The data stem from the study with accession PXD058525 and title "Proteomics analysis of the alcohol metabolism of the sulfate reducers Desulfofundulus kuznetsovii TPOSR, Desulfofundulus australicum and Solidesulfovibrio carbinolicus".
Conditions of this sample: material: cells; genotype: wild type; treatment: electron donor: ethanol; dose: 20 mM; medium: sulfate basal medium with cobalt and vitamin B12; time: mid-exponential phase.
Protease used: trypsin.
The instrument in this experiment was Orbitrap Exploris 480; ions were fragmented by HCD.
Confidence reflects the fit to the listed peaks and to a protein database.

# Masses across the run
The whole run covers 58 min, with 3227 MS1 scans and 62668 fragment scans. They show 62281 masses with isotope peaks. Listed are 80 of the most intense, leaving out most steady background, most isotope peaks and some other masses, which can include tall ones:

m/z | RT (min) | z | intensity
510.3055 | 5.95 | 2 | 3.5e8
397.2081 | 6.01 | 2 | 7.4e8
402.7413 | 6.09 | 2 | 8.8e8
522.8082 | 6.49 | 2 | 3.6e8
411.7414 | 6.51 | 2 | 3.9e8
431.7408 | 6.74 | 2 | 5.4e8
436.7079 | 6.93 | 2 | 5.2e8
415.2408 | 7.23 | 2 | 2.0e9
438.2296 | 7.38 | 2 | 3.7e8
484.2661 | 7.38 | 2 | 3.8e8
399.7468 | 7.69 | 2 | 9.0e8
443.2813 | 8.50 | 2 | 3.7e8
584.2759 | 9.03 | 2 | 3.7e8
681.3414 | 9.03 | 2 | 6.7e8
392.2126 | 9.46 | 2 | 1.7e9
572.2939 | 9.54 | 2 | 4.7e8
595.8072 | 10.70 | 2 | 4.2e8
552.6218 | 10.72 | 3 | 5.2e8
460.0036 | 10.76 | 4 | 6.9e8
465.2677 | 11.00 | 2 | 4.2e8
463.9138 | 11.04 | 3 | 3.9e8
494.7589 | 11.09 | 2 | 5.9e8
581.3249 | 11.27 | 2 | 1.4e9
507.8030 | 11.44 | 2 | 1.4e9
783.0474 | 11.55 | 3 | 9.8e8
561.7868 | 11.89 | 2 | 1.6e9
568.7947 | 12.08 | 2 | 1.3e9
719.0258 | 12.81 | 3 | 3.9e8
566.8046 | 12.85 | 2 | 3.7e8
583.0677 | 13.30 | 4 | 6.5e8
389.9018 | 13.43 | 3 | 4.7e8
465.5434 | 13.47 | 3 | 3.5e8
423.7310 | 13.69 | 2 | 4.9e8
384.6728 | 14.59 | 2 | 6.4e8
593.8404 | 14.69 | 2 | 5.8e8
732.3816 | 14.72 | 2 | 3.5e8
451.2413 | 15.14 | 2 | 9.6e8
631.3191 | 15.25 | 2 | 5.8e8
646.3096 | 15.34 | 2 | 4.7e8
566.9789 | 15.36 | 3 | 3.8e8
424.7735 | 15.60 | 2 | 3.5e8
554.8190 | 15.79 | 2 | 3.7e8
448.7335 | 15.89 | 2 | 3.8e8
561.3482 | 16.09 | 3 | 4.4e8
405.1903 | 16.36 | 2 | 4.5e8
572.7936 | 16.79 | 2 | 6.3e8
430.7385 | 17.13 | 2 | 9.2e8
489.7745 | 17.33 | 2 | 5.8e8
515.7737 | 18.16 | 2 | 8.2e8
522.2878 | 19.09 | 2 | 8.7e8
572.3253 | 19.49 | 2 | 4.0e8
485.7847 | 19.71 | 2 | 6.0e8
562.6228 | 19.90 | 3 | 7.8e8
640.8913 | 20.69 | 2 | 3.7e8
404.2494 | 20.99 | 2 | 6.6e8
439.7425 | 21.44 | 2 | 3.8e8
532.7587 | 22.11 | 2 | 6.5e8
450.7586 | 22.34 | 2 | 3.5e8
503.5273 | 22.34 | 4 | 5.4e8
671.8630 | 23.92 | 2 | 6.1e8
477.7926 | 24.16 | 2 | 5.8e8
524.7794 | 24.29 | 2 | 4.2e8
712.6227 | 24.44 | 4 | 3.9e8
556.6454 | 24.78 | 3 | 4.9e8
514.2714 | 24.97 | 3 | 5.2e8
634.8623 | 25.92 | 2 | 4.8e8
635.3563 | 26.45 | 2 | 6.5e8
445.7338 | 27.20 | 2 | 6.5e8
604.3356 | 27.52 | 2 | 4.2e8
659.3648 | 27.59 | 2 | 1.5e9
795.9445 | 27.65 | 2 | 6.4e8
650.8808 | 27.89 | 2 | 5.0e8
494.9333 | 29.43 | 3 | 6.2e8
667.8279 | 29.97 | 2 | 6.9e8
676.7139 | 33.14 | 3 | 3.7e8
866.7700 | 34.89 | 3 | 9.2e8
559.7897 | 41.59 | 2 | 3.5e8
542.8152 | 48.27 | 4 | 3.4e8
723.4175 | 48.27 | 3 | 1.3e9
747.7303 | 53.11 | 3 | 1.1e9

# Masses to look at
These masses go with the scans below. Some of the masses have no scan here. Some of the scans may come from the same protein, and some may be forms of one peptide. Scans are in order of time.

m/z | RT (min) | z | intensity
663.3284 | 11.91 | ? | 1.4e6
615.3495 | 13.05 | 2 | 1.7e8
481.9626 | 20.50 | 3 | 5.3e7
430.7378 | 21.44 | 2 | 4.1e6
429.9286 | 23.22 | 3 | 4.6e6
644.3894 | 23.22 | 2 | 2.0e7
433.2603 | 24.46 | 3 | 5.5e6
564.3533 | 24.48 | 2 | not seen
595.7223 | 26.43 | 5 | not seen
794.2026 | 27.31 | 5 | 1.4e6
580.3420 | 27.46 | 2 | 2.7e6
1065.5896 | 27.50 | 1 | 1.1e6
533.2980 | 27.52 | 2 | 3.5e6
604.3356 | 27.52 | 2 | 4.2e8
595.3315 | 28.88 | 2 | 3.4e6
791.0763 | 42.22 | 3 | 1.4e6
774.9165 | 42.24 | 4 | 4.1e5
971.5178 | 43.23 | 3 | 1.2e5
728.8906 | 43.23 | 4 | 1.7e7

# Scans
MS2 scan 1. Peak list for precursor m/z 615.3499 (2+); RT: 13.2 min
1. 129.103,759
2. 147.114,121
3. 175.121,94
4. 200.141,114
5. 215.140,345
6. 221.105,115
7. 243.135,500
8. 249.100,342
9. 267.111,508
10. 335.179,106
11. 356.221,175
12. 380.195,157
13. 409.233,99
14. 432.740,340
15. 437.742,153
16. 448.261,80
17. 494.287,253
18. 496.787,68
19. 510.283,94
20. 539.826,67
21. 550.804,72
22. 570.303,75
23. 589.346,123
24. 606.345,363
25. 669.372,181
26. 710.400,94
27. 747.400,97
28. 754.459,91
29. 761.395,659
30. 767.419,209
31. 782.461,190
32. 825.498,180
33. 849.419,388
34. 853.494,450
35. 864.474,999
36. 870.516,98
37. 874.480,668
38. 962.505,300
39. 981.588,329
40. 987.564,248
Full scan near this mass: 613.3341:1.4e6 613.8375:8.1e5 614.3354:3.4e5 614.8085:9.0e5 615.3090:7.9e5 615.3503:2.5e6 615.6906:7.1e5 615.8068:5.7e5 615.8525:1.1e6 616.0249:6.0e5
Likeliest peptide: ELILGDRQTGK
Reliability: uncertain, 50%
Runners-up: ELIIGDRQTGK - uncertain, 50%
Leucine and isoleucine cannot be told apart here.
Assignments under the best match: 129.10 is y1-H2O; 147.11 is y1; 215.14 is a2; 243.14 is b2; 356.22 is b3; 437.74 is y8^2+; 494.29 is y9^2+; 589.35 is y5; 606.35 is precursor-H2O^2+; 761.40 is y7; 874.48 is y8; 987.56 is y9
Probably mixed in: EHIGGGTELGMK (2+, m/z 614.81): 267.11 is b2; 335.18 is y3; 380.20 is b3; 448.26 is y4; 849.42 is y9; 962.51 is y10

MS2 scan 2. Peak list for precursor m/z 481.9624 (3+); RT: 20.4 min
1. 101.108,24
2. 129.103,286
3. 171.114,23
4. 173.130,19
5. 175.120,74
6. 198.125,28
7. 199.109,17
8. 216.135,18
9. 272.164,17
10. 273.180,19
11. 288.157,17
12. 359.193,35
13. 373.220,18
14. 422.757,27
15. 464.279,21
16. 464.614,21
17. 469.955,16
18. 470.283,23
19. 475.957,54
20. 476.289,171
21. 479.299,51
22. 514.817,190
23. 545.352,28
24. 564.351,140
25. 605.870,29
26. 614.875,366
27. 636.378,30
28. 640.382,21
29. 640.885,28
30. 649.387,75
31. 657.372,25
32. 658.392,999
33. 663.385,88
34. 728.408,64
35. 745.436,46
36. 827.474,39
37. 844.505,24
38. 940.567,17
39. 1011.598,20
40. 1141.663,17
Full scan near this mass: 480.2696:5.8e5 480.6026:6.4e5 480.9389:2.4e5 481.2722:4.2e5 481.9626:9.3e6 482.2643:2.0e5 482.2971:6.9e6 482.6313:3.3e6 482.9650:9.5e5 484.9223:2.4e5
Likeliest peptide: KSTVALVAETLRR
Reliability: secure, 99%
Assignments: 101.11 is a1; 171.11 is internal-VA; 175.12 is y1; 198.13 is b2-H2O; 199.11 is b2-NH3; 216.14 is b2; 272.16 is internal-TVA; 273.18 is y4^2+; 288.16 is internal-STV; 359.19 is internal-STVA; 373.22 is y6^2+; 422.76 is y7^2+; 475.96 is precursor-H2O^3+; 476.29 is precursor-NH3^3+; 479.30 is y8^2+; 514.82 is y9^2+; 545.35 is y4; 564.35 is y10^2+; 605.87 is y11-H2O^2+; 614.88 is y11^2+; 649.39 is y12-H2O^2+; 657.37 is y5-NH3; 658.39 is y12^2+; 728.41 is y6-NH3; 745.44 is y6; 827.47 is y7-NH3; 844.51 is y7; 940.57 is y8-NH3; 1011.60 is y9-NH3

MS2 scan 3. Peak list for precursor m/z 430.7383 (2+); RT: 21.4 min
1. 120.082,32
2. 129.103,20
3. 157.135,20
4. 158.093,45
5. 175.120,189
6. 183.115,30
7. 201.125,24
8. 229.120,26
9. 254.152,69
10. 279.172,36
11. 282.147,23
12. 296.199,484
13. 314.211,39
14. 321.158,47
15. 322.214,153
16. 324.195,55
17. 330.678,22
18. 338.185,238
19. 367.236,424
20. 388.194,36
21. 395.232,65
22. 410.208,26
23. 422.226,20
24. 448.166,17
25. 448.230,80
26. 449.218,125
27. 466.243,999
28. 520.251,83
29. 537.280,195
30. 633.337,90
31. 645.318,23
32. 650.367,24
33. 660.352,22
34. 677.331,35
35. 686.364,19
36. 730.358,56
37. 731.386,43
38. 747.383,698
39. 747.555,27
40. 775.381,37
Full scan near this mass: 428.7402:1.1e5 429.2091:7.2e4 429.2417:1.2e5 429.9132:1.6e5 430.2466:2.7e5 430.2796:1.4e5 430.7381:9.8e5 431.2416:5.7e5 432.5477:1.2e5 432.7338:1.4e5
Likeliest peptide: LD(-18.01)LAQYR
Reliability: probable, 90%
Assignments: 158.09 is y1-NH3; 175.12 is y1; 183.12 is a2; 282.15 is internal-D(-18.01)LA; 296.20 is a3; 321.16 is y2-NH3; 324.20 is b3; 338.19 is y2; 367.24 is a4; 395.23 is b4; 410.21 is internal-D(-18.01)LAQ; 422.23 is precursor-NH3^2+; 448.23 is y3-H2O; 449.22 is y3-NH3; 466.24 is y3; 520.25 is y4-NH3; 537.28 is y4; 633.34 is y5-NH3; 650.37 is y5; 730.36 is y6-NH3; 747.38 is y6

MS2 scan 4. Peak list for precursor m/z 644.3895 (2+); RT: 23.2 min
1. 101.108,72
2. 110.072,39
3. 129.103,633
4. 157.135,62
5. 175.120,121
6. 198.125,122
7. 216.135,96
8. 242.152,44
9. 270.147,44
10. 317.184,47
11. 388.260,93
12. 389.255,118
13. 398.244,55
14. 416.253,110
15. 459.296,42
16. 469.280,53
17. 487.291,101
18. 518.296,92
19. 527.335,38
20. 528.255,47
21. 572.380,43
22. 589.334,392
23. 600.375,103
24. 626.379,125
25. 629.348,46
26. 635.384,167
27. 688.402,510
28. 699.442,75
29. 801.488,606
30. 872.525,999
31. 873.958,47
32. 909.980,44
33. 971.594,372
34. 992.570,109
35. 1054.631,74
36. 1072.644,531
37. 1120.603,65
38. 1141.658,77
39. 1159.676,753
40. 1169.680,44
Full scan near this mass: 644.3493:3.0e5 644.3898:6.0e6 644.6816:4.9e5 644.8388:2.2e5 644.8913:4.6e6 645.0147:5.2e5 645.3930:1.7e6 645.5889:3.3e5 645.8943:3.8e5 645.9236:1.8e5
Relative to scan 2, the neutral mass is about 156.10 Da lighter. The peaks in common include scan 2's b2 and y1. Shifted by that mass: scan 2's y4 to 389.26 (y3 here), y6 to 589.33 (y5 here), y7 to 688.40 (y6 here).
Likeliest peptide: KSTVALVAETLR
Reliability: secure, 99%
Assignments: 101.11 is a1; 175.12 is y1; 198.13 is b2-H2O; 216.14 is b2; 317.18 is b3; 388.26 is a4; 389.26 is y3; 398.24 is b4-H2O; 416.25 is b4; 459.30 is a5; 469.28 is b5-H2O; 487.29 is b5; 518.30 is y4; 572.38 is a6; 589.33 is y5; 600.38 is b6; 635.38 is precursor-H2O^2+; 688.40 is y6; 699.44 is b7; 801.49 is y7; 872.53 is y8; 971.59 is y9; 1054.63 is y10-H2O; 1072.64 is y10; 1141.66 is y11-H2O; 1159.68 is y11

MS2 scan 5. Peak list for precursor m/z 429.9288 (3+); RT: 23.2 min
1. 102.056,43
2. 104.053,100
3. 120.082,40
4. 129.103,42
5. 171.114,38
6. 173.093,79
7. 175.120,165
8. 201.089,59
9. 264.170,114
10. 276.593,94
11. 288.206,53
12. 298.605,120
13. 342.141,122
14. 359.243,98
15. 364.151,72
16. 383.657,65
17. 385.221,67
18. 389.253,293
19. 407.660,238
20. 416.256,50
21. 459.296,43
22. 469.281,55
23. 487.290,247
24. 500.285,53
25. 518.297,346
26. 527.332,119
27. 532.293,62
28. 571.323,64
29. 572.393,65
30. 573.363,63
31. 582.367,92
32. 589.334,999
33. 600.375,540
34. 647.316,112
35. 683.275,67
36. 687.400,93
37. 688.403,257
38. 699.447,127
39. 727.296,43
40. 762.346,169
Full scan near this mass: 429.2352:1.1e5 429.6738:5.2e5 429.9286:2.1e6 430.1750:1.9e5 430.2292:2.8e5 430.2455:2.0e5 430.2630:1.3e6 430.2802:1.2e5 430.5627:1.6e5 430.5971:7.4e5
Same neutral mass as scan 4, in a different charge state and at about the same time. Recurring here: that scan's b5, b6, b7, y1, y3, y4, y5 and y6.
Likeliest peptide: KSTVALVAETLR
Reliability: secure, 99%
Assignments: 102.06 is imm(E); 171.11 is internal-VA; 173.09 is internal-AE-CO; 175.12 is y1; 201.09 is internal-AE; 288.21 is y2; 389.25 is y3; 416.26 is b4; 459.30 is a5; 469.28 is b5-H2O; 487.29 is b5; 500.29 is y4-H2O; 518.30 is y4; 571.32 is y5-H2O; 582.37 is b6-H2O; 589.33 is y5; 600.38 is b6; 688.40 is y6; 699.45 is b7

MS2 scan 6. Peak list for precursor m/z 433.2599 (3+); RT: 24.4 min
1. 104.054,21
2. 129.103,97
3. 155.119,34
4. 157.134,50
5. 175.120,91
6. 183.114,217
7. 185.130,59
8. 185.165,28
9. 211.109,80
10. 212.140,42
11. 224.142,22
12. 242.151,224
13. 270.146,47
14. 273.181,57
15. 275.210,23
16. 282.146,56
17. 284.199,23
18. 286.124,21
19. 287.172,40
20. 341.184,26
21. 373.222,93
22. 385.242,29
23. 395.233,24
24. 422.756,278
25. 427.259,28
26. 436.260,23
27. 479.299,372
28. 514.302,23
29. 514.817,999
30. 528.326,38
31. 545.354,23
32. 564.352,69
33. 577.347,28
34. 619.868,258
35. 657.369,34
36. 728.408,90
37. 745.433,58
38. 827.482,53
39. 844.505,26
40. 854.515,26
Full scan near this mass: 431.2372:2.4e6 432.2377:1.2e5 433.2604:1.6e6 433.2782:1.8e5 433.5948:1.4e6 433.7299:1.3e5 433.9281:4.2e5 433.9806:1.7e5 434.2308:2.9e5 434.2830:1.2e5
Compared with scan 2, the neutral mass is about 146.11 Da lighter. Shared peaks include scan 2's y4^2+, y6, y6^2+, y7, y7^2+, y8^2+, y9^2+ and y10^2+.
Likeliest peptide: ST(-18.01)VALVAETLRR
Reliability: uncertain, 55%
Runners-up: S(-18.01)TVALVAETLRR - outside chance, 35%
Same sequence; the site is what is uncertain.
Assignments under the best match: 155.12 is internal-T(-18.01)V-CO; 157.13 is internal-AL-CO; 175.12 is y1; 183.11 is internal-T(-18.01)V; 185.13 is internal-AL; 242.15 is a3; 270.15 is b3; 273.18 is y4^2+; 284.20 is internal-VAL; 341.18 is b4; 373.22 is y6^2+; 422.76 is y7^2+; 427.26 is precursor-H2O^3+; 436.26 is b5-H2O; 479.30 is y8^2+; 514.82 is y9^2+; 528.33 is y4-NH3; 545.35 is y4; 564.35 is y10^2+; 657.37 is y5-NH3; 728.41 is y6-NH3; 745.43 is y6; 827.48 is y7-NH3; 844.51 is y7

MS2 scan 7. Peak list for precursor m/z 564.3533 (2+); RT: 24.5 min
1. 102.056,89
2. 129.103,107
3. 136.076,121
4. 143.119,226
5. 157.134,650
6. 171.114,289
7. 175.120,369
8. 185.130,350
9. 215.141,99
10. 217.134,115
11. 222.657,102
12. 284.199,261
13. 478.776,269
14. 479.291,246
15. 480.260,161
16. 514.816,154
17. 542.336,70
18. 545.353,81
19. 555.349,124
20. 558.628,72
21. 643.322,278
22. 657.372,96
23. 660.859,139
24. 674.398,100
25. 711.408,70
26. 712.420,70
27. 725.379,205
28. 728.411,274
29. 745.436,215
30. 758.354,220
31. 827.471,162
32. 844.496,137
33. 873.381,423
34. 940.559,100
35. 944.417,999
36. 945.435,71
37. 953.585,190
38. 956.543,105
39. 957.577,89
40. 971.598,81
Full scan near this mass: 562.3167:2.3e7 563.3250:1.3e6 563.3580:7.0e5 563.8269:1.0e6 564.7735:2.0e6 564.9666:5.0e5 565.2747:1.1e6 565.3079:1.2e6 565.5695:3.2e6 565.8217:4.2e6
Relative to scan 2, the neutral mass is about 316.17 Da lighter. Recurring here: scan 2's y1, y4, y6, y7, y8^2+ and y9^2+.
Likeliest peptide: VALVAETLRR
Reliability: secure, 99%
Assignments: 102.06 is imm(E); 143.12 is a2; 171.11 is b2; 175.12 is y1; 284.20 is b3; 479.29 is y8^2+; 514.82 is y9^2+; 545.35 is y4; 555.35 is precursor-H2O^2+; 657.37 is y5-NH3; 674.40 is y5; 728.41 is y6-NH3; 745.44 is y6; 827.47 is y7-NH3; 844.50 is y7; 940.56 is y8-NH3; 953.59 is b9; 957.58 is y8

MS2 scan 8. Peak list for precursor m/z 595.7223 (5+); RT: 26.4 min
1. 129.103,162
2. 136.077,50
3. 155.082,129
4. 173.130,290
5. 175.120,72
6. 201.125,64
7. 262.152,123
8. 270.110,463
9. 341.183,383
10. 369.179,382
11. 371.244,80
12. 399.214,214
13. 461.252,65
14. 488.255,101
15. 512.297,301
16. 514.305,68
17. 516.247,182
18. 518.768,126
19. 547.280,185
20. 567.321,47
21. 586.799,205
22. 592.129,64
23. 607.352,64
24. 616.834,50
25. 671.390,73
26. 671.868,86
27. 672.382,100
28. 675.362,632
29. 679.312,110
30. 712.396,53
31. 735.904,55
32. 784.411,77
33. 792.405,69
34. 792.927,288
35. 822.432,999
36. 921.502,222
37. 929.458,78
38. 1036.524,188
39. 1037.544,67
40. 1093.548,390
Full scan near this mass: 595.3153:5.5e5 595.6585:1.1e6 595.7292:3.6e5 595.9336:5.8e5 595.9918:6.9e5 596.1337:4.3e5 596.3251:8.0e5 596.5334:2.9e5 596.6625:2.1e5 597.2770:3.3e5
Likeliest peptide: QM(+15.99)SLLLRRPPGREAYPGDVFYLHSR
Reliability: probable, 90%
Assignments: 136.08 is imm(Y); 155.08 is internal-PG; 173.13 is internal-SL-CO; 175.12 is y1; 201.13 is internal-SL; 262.15 is y2; 270.11 is internal-PGD; 369.18 is internal-PGDV; 399.21 is y3; 461.25 is y7^2+; 512.30 is y4; 516.25 is internal-PGDVF; 518.77 is y8^2+; 547.28 is y9^2+; 586.80 is y10-H2O^2+; 675.36 is y5; 679.31 is internal-PGDVFY; 822.43 is y6; 921.50 is y7; 1036.52 is y8; 1093.55 is y9

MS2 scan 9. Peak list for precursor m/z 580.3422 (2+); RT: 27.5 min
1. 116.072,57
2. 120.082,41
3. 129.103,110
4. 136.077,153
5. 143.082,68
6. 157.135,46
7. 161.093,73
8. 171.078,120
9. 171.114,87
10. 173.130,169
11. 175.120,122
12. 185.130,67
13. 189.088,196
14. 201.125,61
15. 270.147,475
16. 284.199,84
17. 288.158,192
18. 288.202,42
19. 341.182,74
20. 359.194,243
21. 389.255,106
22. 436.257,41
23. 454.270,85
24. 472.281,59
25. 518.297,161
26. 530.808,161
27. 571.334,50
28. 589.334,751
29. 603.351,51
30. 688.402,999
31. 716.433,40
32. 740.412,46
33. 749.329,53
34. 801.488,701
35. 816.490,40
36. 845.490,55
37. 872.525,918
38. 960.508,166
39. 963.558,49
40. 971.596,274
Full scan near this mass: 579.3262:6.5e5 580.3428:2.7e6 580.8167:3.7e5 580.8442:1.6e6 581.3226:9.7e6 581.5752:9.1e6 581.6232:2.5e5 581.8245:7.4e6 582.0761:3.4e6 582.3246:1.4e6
Compared with scan 4, the neutral mass is about 128.09 Da lighter. Shared peaks include scan 4's y1, y3, y4, y5, y6, y7, y8 and y9. Shifted by that mass: that scan's b3 to 189.09 (b2 here), b4 to 288.16 (b3 here), b5 to 359.19 (b4 here), b6 to 472.28 (b5 here).
Likeliest peptide: STVALVAETLR
Reliability: secure, 99%
Assignments: 157.14 is internal-AL-CO; 161.09 is a2; 171.08 is b2-H2O; 171.11 is internal-VA; 173.13 is internal-TV-CO; 175.12 is y1; 185.13 is internal-AL; 189.09 is b2; 201.13 is internal-TV; 270.15 is b3-H2O; 284.20 is internal-VAL; 288.16 is b3; 288.20 is y2; 341.18 is b4-H2O; 359.19 is b4; 389.26 is y3; 454.27 is b5-H2O; 472.28 is b5; 518.30 is y4; 571.33 is precursor-H2O^2+; 589.33 is y5; 688.40 is y6; 801.49 is y7; 872.53 is y8; 971.60 is y9

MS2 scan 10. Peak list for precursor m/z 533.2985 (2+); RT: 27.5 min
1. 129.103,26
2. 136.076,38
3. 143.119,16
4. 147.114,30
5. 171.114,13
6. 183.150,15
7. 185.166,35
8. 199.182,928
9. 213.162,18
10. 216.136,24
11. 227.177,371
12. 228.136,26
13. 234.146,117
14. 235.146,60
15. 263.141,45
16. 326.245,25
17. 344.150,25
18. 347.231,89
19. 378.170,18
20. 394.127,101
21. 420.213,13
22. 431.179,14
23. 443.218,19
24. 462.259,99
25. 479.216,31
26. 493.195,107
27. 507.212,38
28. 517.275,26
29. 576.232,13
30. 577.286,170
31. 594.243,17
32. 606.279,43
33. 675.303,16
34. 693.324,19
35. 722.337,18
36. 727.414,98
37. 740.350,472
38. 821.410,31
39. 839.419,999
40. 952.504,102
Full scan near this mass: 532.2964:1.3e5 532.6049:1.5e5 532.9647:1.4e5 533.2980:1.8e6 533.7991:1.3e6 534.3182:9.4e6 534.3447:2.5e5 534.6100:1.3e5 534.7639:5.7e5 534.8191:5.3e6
Likeliest peptide: LIVYDDLSK
Reliability: secure, 99%
Assignments: 129.10 is y1-H2O; 136.08 is imm(Y); 147.11 is y1; 185.17 is internal-IV-CO; 199.18 is a2; 213.16 is internal-IV; 216.14 is y2-H2O; 227.18 is b2; 234.15 is y2; 235.15 is internal-VY-CO; 263.14 is internal-VY; 326.25 is b3; 344.15 is internal-DDL; 347.23 is y3; 378.17 is internal-VYD; 394.13 is internal-YDD; 420.21 is y7^2+; 431.18 is internal-DDLS; 462.26 is y4; 493.20 is internal-VYDD; 507.21 is internal-YDDL; 577.29 is y5; 722.34 is y6-H2O; 740.35 is y6; 821.41 is y7-H2O; 839.42 is y7; 952.50 is y8

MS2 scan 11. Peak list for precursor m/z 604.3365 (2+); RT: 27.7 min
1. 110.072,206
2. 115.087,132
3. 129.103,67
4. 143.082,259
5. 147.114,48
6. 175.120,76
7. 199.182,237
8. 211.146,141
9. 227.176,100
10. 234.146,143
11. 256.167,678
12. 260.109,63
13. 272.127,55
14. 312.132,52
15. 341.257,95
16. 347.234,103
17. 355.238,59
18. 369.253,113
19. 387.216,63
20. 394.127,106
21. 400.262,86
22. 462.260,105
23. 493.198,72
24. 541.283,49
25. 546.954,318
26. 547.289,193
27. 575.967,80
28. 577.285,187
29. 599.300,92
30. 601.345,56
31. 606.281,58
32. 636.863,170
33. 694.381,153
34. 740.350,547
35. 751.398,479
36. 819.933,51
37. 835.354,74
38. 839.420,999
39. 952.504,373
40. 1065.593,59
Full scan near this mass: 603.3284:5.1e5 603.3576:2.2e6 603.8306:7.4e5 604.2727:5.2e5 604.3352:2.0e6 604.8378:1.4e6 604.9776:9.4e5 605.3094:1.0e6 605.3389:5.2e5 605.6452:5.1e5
Against scan 10, this peptide measures about 142.08 Da heavier. The two peak together, so the shorter may have broken off the longer in the ion source. Shared peaks include that scan's y1, y2, y3, y4, y5, y6, y7 and y8. Moved by the same mass: scan 10's b2 to 369.25 (b4 here).
Likeliest peptide: AALIVYDDLSK
Reliability: secure, 99%
Assignments: 115.09 is a2; 129.10 is y1-H2O; 143.08 is b2; 147.11 is y1; 199.18 is internal-LI-CO; 227.18 is internal-LI; 234.15 is y2; 256.17 is b3; 341.26 is a4; 347.23 is y3; 369.25 is b4; 394.13 is internal-YDD; 462.26 is y4; 493.20 is internal-VYDD; 577.29 is y5; 740.35 is y6; 839.42 is y7; 952.50 is y8; 1065.59 is y9

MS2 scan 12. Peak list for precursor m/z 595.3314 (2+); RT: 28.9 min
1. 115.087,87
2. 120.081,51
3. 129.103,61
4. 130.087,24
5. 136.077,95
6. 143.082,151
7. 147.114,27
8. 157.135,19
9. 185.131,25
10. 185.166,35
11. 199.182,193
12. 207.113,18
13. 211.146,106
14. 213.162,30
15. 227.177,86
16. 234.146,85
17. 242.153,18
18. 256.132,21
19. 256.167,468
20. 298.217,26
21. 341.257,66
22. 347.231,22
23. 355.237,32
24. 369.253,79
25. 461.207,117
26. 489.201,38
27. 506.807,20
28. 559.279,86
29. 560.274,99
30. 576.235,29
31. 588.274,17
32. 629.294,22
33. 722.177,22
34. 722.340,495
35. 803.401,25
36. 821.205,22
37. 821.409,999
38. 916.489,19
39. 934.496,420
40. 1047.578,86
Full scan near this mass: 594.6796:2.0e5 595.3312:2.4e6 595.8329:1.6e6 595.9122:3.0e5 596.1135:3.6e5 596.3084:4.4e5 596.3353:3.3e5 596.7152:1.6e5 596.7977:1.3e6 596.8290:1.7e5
Likeliest peptide: AALIVYD(-18.01)DLSK
Reliability: uncertain, 45%
Runners-up: AALIVYDD(-18.01)LSK - uncertain, 45%
Same sequence; the site is what is uncertain.
Assignments under the best match: 115.09 is a2; 129.10 is y1-H2O; 130.09 is y1-NH3; 136.08 is imm(Y); 143.08 is b2; 147.11 is y1; 157.14 is internal-AL-CO; 185.13 is internal-AL; 185.17 is internal-IV-CO; 199.18 is internal-LI-CO; 213.16 is internal-IV; 227.18 is internal-LI; 234.15 is y2; 256.17 is b3; 298.22 is internal-ALI; 341.26 is a4; 347.23 is y3; 369.25 is b4; 489.20 is internal-YD(-18.01)DL; 559.28 is y5; 722.34 is y6; 803.40 is y7-H2O; 821.41 is y7; 916.49 is y8-H2O; 934.50 is y8; 1047.58 is y9

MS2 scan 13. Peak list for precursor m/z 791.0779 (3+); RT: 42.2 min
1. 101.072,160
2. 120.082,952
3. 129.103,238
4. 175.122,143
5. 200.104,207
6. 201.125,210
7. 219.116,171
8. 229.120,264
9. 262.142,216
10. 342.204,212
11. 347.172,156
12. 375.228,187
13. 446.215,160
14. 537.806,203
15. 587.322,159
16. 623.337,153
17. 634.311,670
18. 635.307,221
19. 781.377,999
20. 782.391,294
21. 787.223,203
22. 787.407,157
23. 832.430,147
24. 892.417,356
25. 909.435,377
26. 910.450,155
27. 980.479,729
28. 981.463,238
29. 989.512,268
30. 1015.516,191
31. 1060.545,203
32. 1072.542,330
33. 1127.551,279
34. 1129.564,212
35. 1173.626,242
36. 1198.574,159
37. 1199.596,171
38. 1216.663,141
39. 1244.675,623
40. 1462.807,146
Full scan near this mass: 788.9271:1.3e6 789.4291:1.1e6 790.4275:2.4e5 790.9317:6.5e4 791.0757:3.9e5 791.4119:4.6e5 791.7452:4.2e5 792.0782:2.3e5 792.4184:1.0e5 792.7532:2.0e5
Likeliest peptide: LDLAQYRELAAFAQFGSDLDK
Reliability: secure, 99%
Assignments: 101.07 is imm(Q); 120.08 is imm(F); 129.10 is y1-H2O; 200.10 is internal-AQ; 201.13 is a2; 219.12 is internal-AF; 229.12 is b2; 262.14 is y2; 342.20 is b3; 347.17 is internal-FAQ; 375.23 is y3; 446.22 is y8-H2O^2+; 587.32 is b10^2+; 634.31 is y6; 635.31 is y12^2+; 781.38 is y7; 787.41 is b14-NH3^2+; 892.42 is y8-NH3; 909.44 is y8; 980.48 is y9; 989.51 is b8; 1015.52 is y18^2+; 1127.55 is y10; 1129.56 is y20^2+; 1173.63 is b10; 1198.57 is y11; 1244.68 is b11

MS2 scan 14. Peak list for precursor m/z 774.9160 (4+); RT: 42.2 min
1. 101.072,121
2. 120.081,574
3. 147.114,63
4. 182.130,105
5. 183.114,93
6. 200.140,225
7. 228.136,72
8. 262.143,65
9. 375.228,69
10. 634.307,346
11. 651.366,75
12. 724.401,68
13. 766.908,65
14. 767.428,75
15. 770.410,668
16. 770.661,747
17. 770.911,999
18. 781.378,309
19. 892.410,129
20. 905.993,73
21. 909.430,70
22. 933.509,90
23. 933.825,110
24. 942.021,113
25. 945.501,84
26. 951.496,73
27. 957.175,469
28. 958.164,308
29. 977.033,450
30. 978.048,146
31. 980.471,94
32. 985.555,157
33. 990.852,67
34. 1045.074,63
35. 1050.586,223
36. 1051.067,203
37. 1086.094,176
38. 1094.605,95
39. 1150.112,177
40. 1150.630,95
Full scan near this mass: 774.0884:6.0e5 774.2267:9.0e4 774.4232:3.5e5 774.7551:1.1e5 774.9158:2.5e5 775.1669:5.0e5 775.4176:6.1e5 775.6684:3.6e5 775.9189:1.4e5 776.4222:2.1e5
Relative to scan 13, this peptide measures about 725.42 Da heavier. The peaks in common include scan 13's y2, y3, y6, y7, y8 and y9.
Likeliest peptide: QVAGTLRLDLAQYRELAAFAQFGSDLDK
Reliability: probable, 90%
Assignments: 101.07 is a1; 120.08 is imm(F); 147.11 is y1; 200.14 is a2; 228.14 is b2; 262.14 is y2; 375.23 is y3; 634.31 is y6; 770.41 is precursor-H2O^4+; 770.66 is precursor-NH3^4+; 770.91 is precursor-NH3^4+ 13C; 781.38 is y7; 892.41 is y8-NH3; 905.99 is b16-NH3^2+; 909.43 is y8; 957.18 is y26^3+; 977.03 is b18-NH3^2+; 980.47 is y9; 985.56 is b18^2+; 1086.09 is b20-NH3^2+; 1094.61 is b20^2+; 1150.11 is b21-NH3^2+

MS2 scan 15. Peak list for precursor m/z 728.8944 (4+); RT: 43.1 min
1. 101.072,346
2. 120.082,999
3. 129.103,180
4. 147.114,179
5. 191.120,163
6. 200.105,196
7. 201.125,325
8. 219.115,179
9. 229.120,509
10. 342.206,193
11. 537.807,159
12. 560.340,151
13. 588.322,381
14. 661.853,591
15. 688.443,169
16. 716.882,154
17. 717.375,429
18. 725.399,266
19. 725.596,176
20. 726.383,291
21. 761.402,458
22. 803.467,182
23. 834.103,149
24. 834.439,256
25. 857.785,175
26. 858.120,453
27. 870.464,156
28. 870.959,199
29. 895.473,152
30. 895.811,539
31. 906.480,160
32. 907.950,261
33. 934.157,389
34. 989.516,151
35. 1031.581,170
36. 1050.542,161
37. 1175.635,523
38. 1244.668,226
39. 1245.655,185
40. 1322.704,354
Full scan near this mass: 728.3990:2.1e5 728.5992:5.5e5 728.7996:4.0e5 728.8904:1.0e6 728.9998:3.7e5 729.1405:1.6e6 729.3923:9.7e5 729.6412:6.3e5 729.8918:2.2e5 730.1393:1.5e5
Against scan 13, the neutral mass is about 541.34 Da heavier. The peaks in common include scan 13's b2, b3, b8 and b11. Moved by the same mass: scan 13's y2 to 803.47 (y7 here), y6 to 1175.64 (y11 here), y7 to 1322.70 (y12 here).
Likeliest peptide: LDLAQYRELAAFAQFGSDLDKATQLK
Reliability: probable, 90%
Assignments: 101.07 is imm(Q); 120.08 is imm(F); 129.10 is y1-H2O; 147.11 is y1; 191.12 is internal-AF-CO; 200.11 is internal-AQ; 201.13 is a2; 219.12 is internal-AF; 229.12 is b2; 342.21 is b3; 560.34 is y5; 588.32 is y11^2+; 661.85 is y12^2+; 688.44 is y6; 716.88 is y13-H2O^2+; 717.38 is y13-NH3^2+; 761.40 is y14^2+; 803.47 is y7; 834.10 is y22^3+; 834.44 is y22^3+ 13C; 857.79 is y23^3+; 858.12 is y23^3+ 13C; 870.46 is y16^2+; 870.96 is y16^2+ 13C; 895.47 is y24^3+; 989.52 is b8; 1031.58 is y9; 1175.64 is y11; 1244.67 is b11; 1322.70 is y12

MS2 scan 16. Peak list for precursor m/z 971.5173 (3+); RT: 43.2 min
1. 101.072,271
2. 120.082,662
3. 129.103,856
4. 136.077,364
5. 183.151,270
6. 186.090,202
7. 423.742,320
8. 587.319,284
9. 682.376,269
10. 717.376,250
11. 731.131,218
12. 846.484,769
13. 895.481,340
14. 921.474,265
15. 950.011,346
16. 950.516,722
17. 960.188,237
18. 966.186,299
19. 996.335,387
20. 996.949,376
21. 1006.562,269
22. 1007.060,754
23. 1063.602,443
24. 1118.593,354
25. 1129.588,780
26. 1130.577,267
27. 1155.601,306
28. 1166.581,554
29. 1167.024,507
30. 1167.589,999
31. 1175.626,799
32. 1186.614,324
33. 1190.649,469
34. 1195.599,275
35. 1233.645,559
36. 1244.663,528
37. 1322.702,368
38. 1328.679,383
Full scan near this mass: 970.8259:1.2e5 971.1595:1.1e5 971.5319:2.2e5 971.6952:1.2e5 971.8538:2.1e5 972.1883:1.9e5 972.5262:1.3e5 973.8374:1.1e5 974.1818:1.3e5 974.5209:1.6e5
The same neutral mass as scan 15, at another charge and at about the same time. The peaks in common include that scan's b11, y11 and y12.
Likeliest peptide: LDLAQYRELAAFAQFGSDLDKATQLK
Reliability: uncertain, 60%
Runners-up: another sequence or form - uncertain, 40%
Assignments: 101.07 is imm(Q); 120.08 is imm(F); 129.10 is y1-H2O; 136.08 is imm(Y); 587.32 is b10^2+; 717.38 is y13-NH3^2+; 1118.59 is y10; 1155.60 is b10-H2O; 1175.63 is y11; 1186.61 is y21^2+; 1244.66 is b11; 1322.70 is y12

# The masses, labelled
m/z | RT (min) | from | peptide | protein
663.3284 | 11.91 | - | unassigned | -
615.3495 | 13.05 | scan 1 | ELILGDRQTGK (I or L uncertain) | atpA
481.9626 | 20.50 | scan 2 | KSTVALVAETLRR | atpA
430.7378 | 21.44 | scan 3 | LD(-18.01)LAQYR | atpA
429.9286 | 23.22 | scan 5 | KSTVALVAETLR | atpA
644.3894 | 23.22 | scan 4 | KSTVALVAETLR | atpA
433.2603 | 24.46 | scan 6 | ST(-18.01)VALVAETLRR (site uncertain) | atpA
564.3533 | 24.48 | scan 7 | VALVAETLRR | atpA
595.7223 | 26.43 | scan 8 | QM(+15.99)SLLLRRPPGREAYPGDVFYLHSR | atpA
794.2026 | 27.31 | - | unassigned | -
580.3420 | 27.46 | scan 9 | STVALVAETLR | atpA
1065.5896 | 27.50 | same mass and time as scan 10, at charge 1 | LIVYDDLSK | atpA
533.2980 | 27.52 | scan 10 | LIVYDDLSK | atpA
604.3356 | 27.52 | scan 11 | AALIVYDDLSK | atpA
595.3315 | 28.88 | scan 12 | AALIVYD(-18.01)DLSK (site uncertain) | atpA
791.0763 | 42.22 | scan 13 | LDLAQYRELAAFAQFGSDLDK | atpA
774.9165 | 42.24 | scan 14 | QVAGTLRLDLAQYRELAAFAQFGSDLDK | atpA
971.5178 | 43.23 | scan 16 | LDLAQYRELAAFAQFGSDLDKATQLK (uncertain) | atpA, if the peptide is right
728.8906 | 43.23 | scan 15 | LDLAQYRELAAFAQFGSDLDKATQLK | atpA

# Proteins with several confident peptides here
- Scans 1, 2, 3, 4, 5, 6, 7, 8, 9, 10, 11, 12, 13, 14 and 15: 13 peptides of ATP synthase subunit alpha (atpA, A0A4P6HP40, Solidesulfovibrio carbinolicus). These scans cover residues 165-175, 202-214, 255-265, 272-296 and 377-409 of its 502 residues. Scan 16 may belong here too.